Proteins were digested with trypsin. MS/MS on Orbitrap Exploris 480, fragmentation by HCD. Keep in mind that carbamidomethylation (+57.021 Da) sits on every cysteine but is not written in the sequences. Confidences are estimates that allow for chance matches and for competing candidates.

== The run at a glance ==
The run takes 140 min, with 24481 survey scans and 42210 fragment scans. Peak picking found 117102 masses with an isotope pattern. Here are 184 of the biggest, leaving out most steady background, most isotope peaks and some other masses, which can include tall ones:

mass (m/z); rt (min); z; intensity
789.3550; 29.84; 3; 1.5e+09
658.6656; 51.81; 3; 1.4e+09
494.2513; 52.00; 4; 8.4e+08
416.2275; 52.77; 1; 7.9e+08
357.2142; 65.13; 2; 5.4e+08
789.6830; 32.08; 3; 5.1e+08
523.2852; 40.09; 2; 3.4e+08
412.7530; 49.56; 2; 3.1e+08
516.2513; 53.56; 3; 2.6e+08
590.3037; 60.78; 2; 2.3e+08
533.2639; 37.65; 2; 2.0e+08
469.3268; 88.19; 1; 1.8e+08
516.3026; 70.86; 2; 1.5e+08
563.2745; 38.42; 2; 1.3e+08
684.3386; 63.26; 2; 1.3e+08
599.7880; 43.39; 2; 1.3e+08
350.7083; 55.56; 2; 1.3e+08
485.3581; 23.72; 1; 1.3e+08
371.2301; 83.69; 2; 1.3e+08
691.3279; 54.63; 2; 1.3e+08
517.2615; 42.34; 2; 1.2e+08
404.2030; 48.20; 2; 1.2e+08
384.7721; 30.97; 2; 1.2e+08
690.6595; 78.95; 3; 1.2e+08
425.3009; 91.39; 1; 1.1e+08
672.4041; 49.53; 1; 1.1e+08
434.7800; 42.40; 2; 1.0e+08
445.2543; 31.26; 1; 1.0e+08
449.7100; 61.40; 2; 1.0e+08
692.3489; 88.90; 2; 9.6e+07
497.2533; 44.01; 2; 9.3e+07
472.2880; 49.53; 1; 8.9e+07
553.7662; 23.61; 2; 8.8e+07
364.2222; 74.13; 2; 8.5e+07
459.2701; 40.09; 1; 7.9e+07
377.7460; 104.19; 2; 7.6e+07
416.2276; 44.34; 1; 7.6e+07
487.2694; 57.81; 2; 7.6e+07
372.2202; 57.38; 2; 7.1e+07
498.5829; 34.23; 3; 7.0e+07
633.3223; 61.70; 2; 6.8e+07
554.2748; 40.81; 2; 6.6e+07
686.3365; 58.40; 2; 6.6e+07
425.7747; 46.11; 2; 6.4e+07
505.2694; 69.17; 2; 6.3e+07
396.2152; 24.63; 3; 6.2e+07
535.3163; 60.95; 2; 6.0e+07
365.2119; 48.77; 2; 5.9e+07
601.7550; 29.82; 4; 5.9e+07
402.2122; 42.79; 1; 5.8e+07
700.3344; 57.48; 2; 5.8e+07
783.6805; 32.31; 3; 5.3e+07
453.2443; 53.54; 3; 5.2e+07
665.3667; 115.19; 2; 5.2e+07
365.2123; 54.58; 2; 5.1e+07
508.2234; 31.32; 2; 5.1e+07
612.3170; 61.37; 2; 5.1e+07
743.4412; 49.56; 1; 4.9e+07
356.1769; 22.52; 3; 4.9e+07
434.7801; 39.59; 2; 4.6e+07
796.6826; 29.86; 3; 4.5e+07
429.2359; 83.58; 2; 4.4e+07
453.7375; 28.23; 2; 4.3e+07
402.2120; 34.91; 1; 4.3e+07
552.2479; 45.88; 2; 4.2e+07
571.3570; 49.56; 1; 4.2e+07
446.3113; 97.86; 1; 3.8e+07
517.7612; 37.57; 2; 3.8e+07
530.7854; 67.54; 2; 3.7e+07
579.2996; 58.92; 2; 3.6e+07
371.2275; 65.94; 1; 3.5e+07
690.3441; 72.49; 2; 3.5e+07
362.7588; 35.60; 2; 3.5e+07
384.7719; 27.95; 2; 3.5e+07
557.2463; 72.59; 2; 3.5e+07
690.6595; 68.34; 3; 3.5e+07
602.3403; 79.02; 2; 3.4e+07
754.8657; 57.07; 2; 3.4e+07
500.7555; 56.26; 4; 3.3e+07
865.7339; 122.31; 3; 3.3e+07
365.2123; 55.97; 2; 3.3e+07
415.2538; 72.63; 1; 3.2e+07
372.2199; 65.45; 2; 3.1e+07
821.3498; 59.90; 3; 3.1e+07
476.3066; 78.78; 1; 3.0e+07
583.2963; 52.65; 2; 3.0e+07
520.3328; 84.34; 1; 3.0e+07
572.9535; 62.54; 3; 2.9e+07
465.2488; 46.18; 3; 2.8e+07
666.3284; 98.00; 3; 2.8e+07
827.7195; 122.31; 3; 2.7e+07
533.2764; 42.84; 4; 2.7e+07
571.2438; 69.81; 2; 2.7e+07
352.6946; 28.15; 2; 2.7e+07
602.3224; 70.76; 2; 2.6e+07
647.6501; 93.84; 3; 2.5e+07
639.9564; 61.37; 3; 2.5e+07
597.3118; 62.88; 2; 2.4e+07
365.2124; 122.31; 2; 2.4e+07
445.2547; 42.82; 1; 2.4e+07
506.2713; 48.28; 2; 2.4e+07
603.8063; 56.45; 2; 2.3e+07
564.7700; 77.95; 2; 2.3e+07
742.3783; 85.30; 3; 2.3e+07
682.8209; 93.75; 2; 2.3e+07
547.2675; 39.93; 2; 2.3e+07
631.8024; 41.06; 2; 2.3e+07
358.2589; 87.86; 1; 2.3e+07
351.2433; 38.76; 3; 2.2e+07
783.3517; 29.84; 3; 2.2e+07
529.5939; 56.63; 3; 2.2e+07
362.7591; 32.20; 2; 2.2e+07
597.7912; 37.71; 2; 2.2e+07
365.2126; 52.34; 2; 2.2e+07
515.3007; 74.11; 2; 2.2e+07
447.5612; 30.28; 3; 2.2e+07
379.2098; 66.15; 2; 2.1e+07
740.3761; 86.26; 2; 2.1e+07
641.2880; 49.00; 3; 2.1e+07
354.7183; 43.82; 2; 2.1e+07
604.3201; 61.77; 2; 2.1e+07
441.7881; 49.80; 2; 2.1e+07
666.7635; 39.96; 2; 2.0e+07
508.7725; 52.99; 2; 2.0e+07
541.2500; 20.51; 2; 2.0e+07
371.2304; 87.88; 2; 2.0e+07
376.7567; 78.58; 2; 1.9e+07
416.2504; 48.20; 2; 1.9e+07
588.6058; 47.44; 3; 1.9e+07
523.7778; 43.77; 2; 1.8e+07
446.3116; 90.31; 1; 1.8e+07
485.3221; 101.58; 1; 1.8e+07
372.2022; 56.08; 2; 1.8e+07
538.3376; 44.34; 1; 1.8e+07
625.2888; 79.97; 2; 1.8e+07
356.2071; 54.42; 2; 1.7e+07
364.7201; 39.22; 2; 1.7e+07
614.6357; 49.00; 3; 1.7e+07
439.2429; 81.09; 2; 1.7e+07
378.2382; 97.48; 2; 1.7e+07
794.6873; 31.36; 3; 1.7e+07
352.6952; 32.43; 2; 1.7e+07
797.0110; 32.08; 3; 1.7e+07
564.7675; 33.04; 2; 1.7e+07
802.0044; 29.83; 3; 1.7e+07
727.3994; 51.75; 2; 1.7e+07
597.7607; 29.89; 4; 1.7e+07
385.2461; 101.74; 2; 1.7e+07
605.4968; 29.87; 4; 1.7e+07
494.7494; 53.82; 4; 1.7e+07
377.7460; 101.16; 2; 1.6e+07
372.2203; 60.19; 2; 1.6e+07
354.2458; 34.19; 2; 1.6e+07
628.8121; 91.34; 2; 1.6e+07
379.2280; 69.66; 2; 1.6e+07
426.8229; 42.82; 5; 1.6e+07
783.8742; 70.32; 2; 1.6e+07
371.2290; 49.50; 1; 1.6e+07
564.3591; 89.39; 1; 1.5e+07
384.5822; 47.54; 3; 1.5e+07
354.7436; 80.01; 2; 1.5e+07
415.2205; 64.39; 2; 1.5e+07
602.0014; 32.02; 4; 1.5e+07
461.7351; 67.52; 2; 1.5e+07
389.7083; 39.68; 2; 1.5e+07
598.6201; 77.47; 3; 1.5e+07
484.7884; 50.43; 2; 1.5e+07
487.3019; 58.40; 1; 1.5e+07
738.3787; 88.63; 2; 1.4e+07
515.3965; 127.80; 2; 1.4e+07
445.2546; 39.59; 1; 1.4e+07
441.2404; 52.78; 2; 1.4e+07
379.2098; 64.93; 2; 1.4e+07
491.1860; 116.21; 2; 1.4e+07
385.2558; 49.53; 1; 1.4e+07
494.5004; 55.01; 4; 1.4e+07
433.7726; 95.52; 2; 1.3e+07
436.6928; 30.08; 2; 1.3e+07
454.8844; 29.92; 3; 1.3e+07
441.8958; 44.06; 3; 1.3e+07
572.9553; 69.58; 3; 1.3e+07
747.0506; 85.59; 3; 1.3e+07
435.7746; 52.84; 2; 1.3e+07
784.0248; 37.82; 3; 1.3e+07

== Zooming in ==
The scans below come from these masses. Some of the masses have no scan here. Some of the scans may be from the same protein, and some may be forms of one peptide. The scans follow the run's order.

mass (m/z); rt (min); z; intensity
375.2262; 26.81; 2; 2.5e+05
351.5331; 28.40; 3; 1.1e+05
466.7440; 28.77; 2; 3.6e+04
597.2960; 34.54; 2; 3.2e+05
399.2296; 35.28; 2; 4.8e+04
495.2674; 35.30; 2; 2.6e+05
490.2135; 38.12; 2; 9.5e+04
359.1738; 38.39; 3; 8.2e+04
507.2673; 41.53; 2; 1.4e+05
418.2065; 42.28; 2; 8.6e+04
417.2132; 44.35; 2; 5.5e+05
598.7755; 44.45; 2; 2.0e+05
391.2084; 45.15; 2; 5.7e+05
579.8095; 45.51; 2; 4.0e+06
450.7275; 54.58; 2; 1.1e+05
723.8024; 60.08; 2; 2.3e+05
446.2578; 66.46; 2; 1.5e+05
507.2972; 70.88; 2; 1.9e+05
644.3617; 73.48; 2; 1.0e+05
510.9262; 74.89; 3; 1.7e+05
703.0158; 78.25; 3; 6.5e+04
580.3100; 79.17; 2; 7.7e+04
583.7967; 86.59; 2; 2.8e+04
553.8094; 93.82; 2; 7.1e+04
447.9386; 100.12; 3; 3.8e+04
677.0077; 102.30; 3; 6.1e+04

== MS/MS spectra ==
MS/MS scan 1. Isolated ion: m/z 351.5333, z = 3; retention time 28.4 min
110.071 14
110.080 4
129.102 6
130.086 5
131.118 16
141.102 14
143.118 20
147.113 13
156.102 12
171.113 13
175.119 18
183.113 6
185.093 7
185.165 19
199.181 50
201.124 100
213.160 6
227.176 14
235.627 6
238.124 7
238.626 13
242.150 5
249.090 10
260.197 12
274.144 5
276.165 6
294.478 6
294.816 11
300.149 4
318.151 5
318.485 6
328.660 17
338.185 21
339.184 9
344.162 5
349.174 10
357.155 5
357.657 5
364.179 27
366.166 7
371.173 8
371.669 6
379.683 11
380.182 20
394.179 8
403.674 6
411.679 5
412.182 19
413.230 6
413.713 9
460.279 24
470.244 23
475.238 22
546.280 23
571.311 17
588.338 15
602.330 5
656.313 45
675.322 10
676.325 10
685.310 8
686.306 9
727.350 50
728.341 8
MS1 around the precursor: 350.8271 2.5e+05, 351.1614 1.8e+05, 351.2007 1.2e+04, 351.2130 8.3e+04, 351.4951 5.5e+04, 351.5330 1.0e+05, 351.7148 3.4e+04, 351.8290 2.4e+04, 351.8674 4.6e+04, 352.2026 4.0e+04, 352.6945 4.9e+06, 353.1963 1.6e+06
Matches:
1. LLVAGEGHTR, 99%
Ions assigned:
- 110.071: immonium H
- 175.119: y1
- 199.181: a2
- 227.176: b2
- 235.627: y4^2
- 276.165: y2
- 300.149: y5^2
- 328.660: y6^2
- 364.179: y7^2
- 413.230: y3
- 413.713: y8^2
- 470.244: y4
- 656.313: y6
- 727.350: y7

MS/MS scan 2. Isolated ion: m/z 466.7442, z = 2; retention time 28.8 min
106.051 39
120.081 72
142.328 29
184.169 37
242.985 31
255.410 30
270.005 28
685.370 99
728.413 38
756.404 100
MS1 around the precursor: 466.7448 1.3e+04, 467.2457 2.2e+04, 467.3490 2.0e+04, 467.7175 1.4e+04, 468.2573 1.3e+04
Matches:
1. ISGKGNQAAS, 70%
Ions assigned:
- 106.051: y1
- 685.370: b7
- 756.404: b8

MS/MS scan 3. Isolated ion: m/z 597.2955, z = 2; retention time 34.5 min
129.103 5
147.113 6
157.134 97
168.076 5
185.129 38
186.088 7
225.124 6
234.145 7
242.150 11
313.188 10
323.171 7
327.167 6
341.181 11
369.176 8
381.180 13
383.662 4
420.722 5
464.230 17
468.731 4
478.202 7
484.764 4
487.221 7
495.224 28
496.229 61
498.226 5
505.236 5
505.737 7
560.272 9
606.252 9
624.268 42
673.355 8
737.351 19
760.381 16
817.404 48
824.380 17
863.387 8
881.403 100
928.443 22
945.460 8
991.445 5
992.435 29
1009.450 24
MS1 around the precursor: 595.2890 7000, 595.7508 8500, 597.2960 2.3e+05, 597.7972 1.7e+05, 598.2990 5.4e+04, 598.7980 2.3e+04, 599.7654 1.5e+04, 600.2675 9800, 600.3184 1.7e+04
Matches:
1. ALQGSLENM[+15.9949]SK, 99%
Ions assigned:
- 129.103: y1-H2O
- 147.113: y1
- 157.134: a2
- 185.129: b2
- 186.088: int. QG
- 234.145: y2
- 242.150: int. LQ
- 313.188: b3
- 369.176: y6^2
- 381.180: y3
- 478.202: y4-NH3
- 495.224: y4
- 496.229: y9-H2O^2
- 505.236: y9^2
- 560.272: y5-CH4SO
- 606.252: y5-H2O
- 624.268: y5
- 673.355: y6-CH4SO
- 737.351: y6
- 760.381: y7-CH4SO
- 817.404: y8-CH4SO
- 824.380: y7
- 863.387: y8-H2O
- 881.403: y8
- 945.460: y9-CH4SO
- 991.445: y9-H2O
- 992.435: y9-NH3

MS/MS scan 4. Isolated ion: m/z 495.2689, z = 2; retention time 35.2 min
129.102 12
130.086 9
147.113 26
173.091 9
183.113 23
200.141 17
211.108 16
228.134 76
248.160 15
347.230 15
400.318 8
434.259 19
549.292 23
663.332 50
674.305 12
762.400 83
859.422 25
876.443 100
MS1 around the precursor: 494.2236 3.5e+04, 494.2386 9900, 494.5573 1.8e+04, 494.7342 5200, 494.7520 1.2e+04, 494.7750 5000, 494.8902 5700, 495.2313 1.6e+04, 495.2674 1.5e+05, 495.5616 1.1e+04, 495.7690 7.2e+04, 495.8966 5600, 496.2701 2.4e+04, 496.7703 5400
Matches:
1. INVNDSVTK, 99%
Ions assigned:
- 129.102: y1-H2O
- 130.086: y1-NH3
- 147.113: y1
- 200.141: a2
- 211.108: b2-NH3
- 228.134: b2
- 248.160: y2
- 347.230: y3
- 434.259: y4
- 549.292: y5
- 663.332: y6
- 762.400: y7
- 859.422: y8-NH3
- 876.443: y8

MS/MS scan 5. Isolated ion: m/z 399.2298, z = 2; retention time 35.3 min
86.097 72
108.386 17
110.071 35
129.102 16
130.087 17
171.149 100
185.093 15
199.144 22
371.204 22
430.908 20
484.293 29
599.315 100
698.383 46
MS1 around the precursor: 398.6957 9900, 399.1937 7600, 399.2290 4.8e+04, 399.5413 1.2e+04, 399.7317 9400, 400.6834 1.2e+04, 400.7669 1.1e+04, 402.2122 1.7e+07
Matches:
1. VVSDHLK, 85%
Ions assigned:
- 86.097: immonium L/I
- 110.071: immonium H
- 129.102: y1-H2O
- 130.087: y1-NH3
- 171.149: a2
- 199.144: b2
- 599.315: y5
- 698.383: y6

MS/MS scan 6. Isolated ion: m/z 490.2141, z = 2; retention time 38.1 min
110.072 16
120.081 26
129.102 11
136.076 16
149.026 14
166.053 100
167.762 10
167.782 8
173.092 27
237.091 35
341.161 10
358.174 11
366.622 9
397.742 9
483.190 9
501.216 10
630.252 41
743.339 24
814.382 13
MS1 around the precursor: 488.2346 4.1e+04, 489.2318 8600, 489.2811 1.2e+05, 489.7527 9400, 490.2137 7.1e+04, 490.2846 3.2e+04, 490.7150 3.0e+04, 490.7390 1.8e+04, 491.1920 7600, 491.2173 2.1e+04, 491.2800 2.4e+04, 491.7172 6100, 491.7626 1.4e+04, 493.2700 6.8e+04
Matches:
1. FSHEEIAM[+15.9949], 99%
Ions assigned:
- 110.072: immonium H
- 120.081: immonium F
- 166.053: y1
- 173.092: y2-CH4SO
- 237.091: y2
- 483.190: b4-H2O
- 501.216: b4
- 630.252: b5
- 743.339: b6
- 814.382: b7

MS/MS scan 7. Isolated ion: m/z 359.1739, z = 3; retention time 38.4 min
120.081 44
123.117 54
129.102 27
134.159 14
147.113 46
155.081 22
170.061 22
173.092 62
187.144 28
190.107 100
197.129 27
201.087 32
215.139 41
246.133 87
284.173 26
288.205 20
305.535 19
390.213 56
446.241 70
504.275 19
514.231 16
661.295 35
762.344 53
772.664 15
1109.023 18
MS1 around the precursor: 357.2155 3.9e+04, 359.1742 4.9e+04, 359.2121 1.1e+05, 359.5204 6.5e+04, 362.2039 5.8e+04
Matches:
1. AEITFDDHK, 95%
Ions assigned:
- 120.081: immonium F
- 129.102: y1-H2O
- 147.113: y1
- 173.092: a2
- 201.087: b2
- 284.173: y2
- 514.231: y4
- 661.295: y5
- 762.344: y6

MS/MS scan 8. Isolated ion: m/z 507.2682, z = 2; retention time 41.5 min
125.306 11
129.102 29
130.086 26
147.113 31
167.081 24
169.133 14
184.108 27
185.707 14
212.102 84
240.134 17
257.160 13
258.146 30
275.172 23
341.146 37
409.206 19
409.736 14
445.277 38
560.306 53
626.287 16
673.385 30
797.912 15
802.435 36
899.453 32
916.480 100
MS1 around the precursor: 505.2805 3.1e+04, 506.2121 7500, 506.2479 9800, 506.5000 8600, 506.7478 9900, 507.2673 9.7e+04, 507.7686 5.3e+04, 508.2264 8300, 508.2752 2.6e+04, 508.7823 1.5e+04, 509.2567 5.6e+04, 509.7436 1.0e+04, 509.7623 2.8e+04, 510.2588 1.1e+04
Matches:
1. PNEIDGLQK, 99%
Ions assigned:
- 129.102: y1-H2O
- 130.086: y1-NH3
- 147.113: y1
- 184.108: a2
- 212.102: b2
- 257.160: y2-H2O
- 258.146: y2-NH3
- 275.172: y2
- 341.146: b3
- 445.277: y4
- 560.306: y5
- 626.287: b6
- 673.385: y6
- 802.435: y7
- 899.453: y8-NH3
- 916.480: y8

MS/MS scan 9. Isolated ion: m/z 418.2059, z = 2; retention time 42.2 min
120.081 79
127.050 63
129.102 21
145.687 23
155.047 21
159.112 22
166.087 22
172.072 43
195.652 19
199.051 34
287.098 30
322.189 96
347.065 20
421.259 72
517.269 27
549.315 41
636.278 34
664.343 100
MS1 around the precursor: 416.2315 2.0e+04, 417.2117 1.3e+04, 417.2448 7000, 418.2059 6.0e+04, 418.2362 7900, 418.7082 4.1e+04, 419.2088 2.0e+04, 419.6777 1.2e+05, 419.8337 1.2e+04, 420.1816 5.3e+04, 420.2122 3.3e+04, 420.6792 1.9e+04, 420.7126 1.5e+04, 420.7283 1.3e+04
Matches:
1. GNDQVRF, 99%
Ions assigned:
- 120.081: immonium F
- 155.047: b2-NH3
- 166.087: y1
- 172.072: b2
- 287.098: b3
- 322.189: y2
- 421.259: y3
- 549.315: y4
- 664.343: y5

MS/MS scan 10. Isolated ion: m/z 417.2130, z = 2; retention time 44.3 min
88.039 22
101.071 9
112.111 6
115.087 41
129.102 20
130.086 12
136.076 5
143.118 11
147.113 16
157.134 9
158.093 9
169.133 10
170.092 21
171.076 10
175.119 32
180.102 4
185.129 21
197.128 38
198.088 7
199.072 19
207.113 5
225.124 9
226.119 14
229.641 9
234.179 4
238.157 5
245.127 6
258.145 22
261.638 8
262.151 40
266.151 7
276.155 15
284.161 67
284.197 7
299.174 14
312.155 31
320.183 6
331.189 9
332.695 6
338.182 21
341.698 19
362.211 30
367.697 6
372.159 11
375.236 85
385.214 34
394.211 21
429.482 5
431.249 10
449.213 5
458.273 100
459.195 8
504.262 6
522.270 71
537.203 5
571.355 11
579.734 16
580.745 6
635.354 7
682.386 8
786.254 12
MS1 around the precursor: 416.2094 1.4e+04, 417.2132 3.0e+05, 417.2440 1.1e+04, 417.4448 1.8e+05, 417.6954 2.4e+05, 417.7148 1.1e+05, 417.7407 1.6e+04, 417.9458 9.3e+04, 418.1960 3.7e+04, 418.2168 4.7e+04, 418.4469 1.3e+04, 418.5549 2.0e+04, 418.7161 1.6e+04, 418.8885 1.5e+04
Matches:
1. DT[-18.0106]LM[+15.9949]ISR, 60%
2. D[-18.0106]TLM[+15.9949]ISR, 30%
These differ only in where the modification sits.
Ions assigned (best match):
- 88.039: a1
- 158.093: y1-NH3
- 171.076: a2
- 175.119: y1
- 199.072: b2
- 229.641: y4-CH4SO^2
- 245.127: y2-NH3
- 261.638: y4^2
- 262.151: y2
- 284.161: a3
- 312.155: b3
- 375.236: y3
- 385.214: precursor-CH4SO^2
- 458.273: y4-CH4SO
- 459.195: b4
- 504.262: y4-H2O
- 522.270: y4
- 571.355: y5-CH4SO
- 635.354: y5

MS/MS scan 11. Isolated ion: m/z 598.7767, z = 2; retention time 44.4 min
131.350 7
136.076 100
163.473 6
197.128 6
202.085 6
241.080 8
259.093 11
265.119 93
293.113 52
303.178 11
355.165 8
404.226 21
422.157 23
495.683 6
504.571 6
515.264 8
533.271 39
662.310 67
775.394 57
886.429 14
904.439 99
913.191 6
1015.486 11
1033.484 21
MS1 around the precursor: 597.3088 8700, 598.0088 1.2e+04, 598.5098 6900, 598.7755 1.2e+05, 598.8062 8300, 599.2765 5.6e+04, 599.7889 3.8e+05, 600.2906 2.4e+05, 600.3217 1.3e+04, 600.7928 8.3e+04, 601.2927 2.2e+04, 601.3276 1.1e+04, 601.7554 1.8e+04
Matches:
1. YEEEQLSWL, 85%
Ions assigned:
- 136.076: immonium Y
- 241.080: int. EE-H2O
- 259.093: int. EE
- 265.119: a2
- 293.113: b2
- 422.157: b3
- 515.264: int. QLSW
- 775.394: y6
- 886.429: y7-H2O
- 904.439: y7
- 1033.484: y8

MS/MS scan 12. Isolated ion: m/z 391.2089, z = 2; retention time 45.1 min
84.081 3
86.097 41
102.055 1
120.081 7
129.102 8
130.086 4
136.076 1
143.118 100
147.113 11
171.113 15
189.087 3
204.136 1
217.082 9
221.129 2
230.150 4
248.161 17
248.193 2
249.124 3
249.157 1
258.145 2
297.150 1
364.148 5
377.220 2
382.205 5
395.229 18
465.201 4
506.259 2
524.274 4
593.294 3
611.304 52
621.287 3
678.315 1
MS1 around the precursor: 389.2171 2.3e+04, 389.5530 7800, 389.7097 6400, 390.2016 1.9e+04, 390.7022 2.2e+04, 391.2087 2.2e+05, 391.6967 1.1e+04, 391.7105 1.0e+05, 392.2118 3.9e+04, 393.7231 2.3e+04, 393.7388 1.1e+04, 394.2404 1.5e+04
Matches:
1. GLSEFTK, 85%
Ions assigned:
- 84.081: immonium K-NH3
- 86.097: immonium L/I
- 102.055: immonium E
- 120.081: immonium F
- 129.102: y1-H2O
- 130.086: y1-NH3
- 143.118: a2
- 147.113: y1
- 171.113: b2
- 189.087: int. SE-CO
- 217.082: int. SE
- 221.129: int. FT-CO
- 230.150: a3
- 248.161: y2
- 249.124: int. FT
- 258.145: b3
- 297.150: y5-H2O^2
- 364.148: int. SEF
- 377.220: y3-H2O
- 382.205: precursor-H2O^2
- 395.229: y3
- 465.201: int. SEFT
- 506.259: y4-H2O
- 524.274: y4
- 593.294: y5-H2O
- 611.304: y5

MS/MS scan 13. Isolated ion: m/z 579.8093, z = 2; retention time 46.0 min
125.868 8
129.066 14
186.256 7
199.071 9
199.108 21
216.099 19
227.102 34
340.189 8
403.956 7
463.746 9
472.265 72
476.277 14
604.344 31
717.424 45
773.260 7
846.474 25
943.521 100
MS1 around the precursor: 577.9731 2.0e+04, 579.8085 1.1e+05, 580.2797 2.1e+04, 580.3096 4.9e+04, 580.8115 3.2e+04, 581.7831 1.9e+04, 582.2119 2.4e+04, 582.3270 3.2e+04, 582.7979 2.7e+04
Matches:
1. TNPEIQSTLR, 99%
Ions assigned:
- 199.071: b2-NH3
- 199.108: int. PE-CO
- 216.099: b2
- 227.102: int. PE
- 340.189: int. PEI
- 463.746: y8-NH3^2
- 472.265: y8^2
- 476.277: y4
- 604.344: y5
- 717.424: y6
- 846.474: y7
- 943.521: y8

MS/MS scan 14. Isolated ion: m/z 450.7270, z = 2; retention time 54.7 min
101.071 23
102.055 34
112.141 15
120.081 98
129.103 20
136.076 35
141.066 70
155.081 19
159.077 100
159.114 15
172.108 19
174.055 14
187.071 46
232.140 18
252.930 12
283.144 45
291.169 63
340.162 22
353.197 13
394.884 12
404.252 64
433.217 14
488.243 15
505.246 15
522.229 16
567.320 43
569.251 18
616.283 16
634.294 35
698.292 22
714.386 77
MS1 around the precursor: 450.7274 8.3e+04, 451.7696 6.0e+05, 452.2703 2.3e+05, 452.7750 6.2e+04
Matches:
1. GEFYIGSK, 85%
Ions assigned:
- 102.055: immonium E
- 120.081: immonium F
- 129.103: y1-H2O
- 136.076: immonium Y
- 159.077: a2
- 187.071: b2
- 291.169: y3
- 404.252: y4
- 567.320: y5
- 714.386: y6

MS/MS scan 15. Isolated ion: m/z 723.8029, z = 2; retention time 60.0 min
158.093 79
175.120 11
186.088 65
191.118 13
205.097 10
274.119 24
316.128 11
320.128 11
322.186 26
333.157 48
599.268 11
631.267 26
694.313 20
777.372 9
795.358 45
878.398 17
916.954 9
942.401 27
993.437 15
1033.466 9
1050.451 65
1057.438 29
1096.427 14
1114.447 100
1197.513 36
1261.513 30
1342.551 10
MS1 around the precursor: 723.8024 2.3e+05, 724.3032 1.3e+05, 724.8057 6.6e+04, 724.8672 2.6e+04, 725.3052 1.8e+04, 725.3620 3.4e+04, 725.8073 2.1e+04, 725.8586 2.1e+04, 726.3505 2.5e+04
Matches:
1. NAFGDM[+15.9949]TNEEFR, 99%
Ions assigned:
- 158.093: a2
- 175.120: y1
- 186.088: b2
- 205.097: int. FG
- 316.128: b3-NH3
- 320.128: int. FGD
- 322.186: y2
- 333.157: b3
- 599.268: y10-CH4SO^2
- 631.267: y10^2
- 694.313: y5
- 795.358: y6
- 878.398: y7-CH4SO
- 942.401: y7
- 1050.451: y9-CH4SO
- 1057.438: y8
- 1096.427: y9-H2O
- 1114.447: y9
- 1197.513: y10-CH4SO
- 1261.513: y10

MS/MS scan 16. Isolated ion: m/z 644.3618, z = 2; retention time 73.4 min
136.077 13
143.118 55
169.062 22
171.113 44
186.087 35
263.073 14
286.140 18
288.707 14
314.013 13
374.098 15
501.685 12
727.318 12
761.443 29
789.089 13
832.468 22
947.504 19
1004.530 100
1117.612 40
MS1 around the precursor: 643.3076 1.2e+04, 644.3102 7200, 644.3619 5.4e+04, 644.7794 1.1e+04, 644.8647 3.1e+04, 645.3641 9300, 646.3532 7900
Matches:
1. AVIGDASETALLK, 90%
Ions assigned:
- 143.118: a2
- 171.113: b2
- 286.140: int. IGD
- 761.443: y7
- 947.504: y9
- 1004.530: y10
- 1117.612: y11

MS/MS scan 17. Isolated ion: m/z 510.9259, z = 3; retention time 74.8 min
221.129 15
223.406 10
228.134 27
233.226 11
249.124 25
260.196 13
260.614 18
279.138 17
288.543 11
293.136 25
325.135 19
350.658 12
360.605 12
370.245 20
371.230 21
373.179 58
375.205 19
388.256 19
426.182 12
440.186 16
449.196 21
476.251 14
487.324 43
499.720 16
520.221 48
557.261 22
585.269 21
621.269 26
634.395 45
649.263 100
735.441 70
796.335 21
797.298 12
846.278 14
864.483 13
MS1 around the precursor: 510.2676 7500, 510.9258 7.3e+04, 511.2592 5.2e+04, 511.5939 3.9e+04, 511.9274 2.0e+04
Matches:
1. RTDM[+15.9949]EFTFVQLK, 99%
Ions assigned:
- 221.129: int. FT-CO
- 228.134: int. VQ
- 249.124: int. FT
- 260.196: y2
- 260.614: b4^2
- 325.135: b5^2
- 370.245: y3-H2O
- 371.230: y3-NH3
- 373.179: b3
- 375.205: int. FVQ
- 388.256: y3
- 440.186: b7-H2O^2
- 449.196: b7^2
- 476.251: int. TFVQ
- 487.324: y4
- 520.221: b4
- 621.269: a5
- 634.395: y5
- 649.263: b5
- 735.441: y6
- 796.335: b6

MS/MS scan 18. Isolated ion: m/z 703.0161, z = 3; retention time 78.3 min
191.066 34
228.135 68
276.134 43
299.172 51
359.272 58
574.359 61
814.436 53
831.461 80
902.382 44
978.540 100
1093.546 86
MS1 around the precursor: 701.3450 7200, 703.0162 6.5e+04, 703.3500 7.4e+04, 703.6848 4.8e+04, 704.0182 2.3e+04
Matches:
1. VQAQSTNDGLDFQESQLVK, 90%
Ions assigned:
- 228.135: b2
- 276.134: int. FQ
- 299.172: b3
- 574.359: y5
- 814.436: y7-NH3
- 831.461: y7

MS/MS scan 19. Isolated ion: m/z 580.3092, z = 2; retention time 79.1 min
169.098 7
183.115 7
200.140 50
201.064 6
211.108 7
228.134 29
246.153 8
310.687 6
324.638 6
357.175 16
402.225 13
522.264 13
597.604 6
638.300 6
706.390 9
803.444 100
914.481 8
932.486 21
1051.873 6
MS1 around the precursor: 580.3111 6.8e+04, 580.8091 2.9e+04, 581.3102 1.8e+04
Matches:
1. NLEPAIFEAR, 99%
Ions assigned:
- 169.098: int. PA
- 200.140: a2
- 211.108: b2-NH3
- 228.134: b2
- 246.153: y2
- 357.175: b3
- 402.225: y7^2
- 522.264: y4
- 706.390: y6
- 803.444: y7
- 914.481: y8-H2O
- 932.486: y8

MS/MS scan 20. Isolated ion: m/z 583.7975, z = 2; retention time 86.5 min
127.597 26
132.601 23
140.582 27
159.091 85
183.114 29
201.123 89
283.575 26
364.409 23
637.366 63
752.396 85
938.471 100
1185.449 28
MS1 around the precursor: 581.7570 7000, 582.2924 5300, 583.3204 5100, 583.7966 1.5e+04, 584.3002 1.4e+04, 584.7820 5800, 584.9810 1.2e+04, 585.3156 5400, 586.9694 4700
Matches:
1. EVWDYVTVR, 90%
Ions assigned:
- 159.091: immonium W
- 201.123: a2
- 637.366: y5
- 752.396: y6
- 938.471: y7

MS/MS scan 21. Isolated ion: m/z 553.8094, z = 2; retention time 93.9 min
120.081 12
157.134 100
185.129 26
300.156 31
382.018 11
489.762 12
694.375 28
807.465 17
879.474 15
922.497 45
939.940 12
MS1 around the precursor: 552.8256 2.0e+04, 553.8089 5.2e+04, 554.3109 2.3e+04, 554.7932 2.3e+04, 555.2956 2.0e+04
Matches:
1. AIDLFTDAIK, 80%
Ions assigned:
- 120.081: immonium F
- 157.134: a2
- 185.129: b2
- 300.156: b3
- 694.375: y6
- 807.465: y7
- 922.497: y8

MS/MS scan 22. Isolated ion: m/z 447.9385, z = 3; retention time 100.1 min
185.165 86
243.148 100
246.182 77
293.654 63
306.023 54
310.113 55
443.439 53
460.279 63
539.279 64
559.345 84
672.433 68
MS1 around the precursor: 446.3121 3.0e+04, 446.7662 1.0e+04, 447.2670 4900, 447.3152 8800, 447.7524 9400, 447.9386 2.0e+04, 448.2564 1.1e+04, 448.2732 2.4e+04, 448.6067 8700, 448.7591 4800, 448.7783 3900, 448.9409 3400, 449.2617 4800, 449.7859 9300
Matches:
1. LVEGLSALVVDVK, 90%
Ions assigned:
- 185.165: a2
- 246.182: y2
- 460.279: y4
- 559.345: y5
- 672.433: y6

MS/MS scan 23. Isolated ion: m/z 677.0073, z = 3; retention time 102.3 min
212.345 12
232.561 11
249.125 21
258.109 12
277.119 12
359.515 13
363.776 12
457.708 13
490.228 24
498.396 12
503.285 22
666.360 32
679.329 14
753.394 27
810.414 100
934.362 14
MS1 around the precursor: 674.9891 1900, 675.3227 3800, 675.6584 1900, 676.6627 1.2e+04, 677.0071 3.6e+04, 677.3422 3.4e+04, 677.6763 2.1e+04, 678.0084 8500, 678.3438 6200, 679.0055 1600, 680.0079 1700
Matches:
1. FEGGVVIAADM[+15.9949]LGSYGSLAR, 90%
Ions assigned:
- 249.125: a2
- 258.109: int. AAD
- 277.119: b2
- 490.228: b5
- 666.360: y6
- 753.394: y7
- 810.414: y8

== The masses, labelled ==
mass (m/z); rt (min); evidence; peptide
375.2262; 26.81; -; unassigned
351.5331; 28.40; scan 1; LLVAGEGHTR
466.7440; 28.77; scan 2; ISGKGNQAAS (uncertain)
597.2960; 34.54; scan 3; ALQGSLENM[+15.9949]SK
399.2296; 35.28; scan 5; VVSDHLK
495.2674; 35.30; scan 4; INVNDSVTK
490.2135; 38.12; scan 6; FSHEEIAM[+15.9949]
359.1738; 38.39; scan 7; AEITFDDHK
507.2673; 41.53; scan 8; PNEIDGLQK
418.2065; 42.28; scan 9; GNDQVRF
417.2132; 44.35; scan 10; DT[-18.0106]LM[+15.9949]ISR (site uncertain)
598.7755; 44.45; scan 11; YEEEQLSWL
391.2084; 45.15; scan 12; GLSEFTK
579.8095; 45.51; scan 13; TNPEIQSTLR
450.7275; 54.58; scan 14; GEFYIGSK
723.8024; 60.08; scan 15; NAFGDM[+15.9949]TNEEFR
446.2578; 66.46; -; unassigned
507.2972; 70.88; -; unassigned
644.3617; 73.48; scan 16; AVIGDASETALLK
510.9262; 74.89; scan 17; RTDM[+15.9949]EFTFVQLK
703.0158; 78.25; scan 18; VQAQSTNDGLDFQESQLVK
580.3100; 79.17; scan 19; NLEPAIFEAR
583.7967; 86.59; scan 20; EVWDYVTVR
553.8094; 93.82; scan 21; AIDLFTDAIK (uncertain)
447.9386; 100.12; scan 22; LVEGLSALVVDVK
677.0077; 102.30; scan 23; FEGGVVIAADM[+15.9949]LGSYGSLAR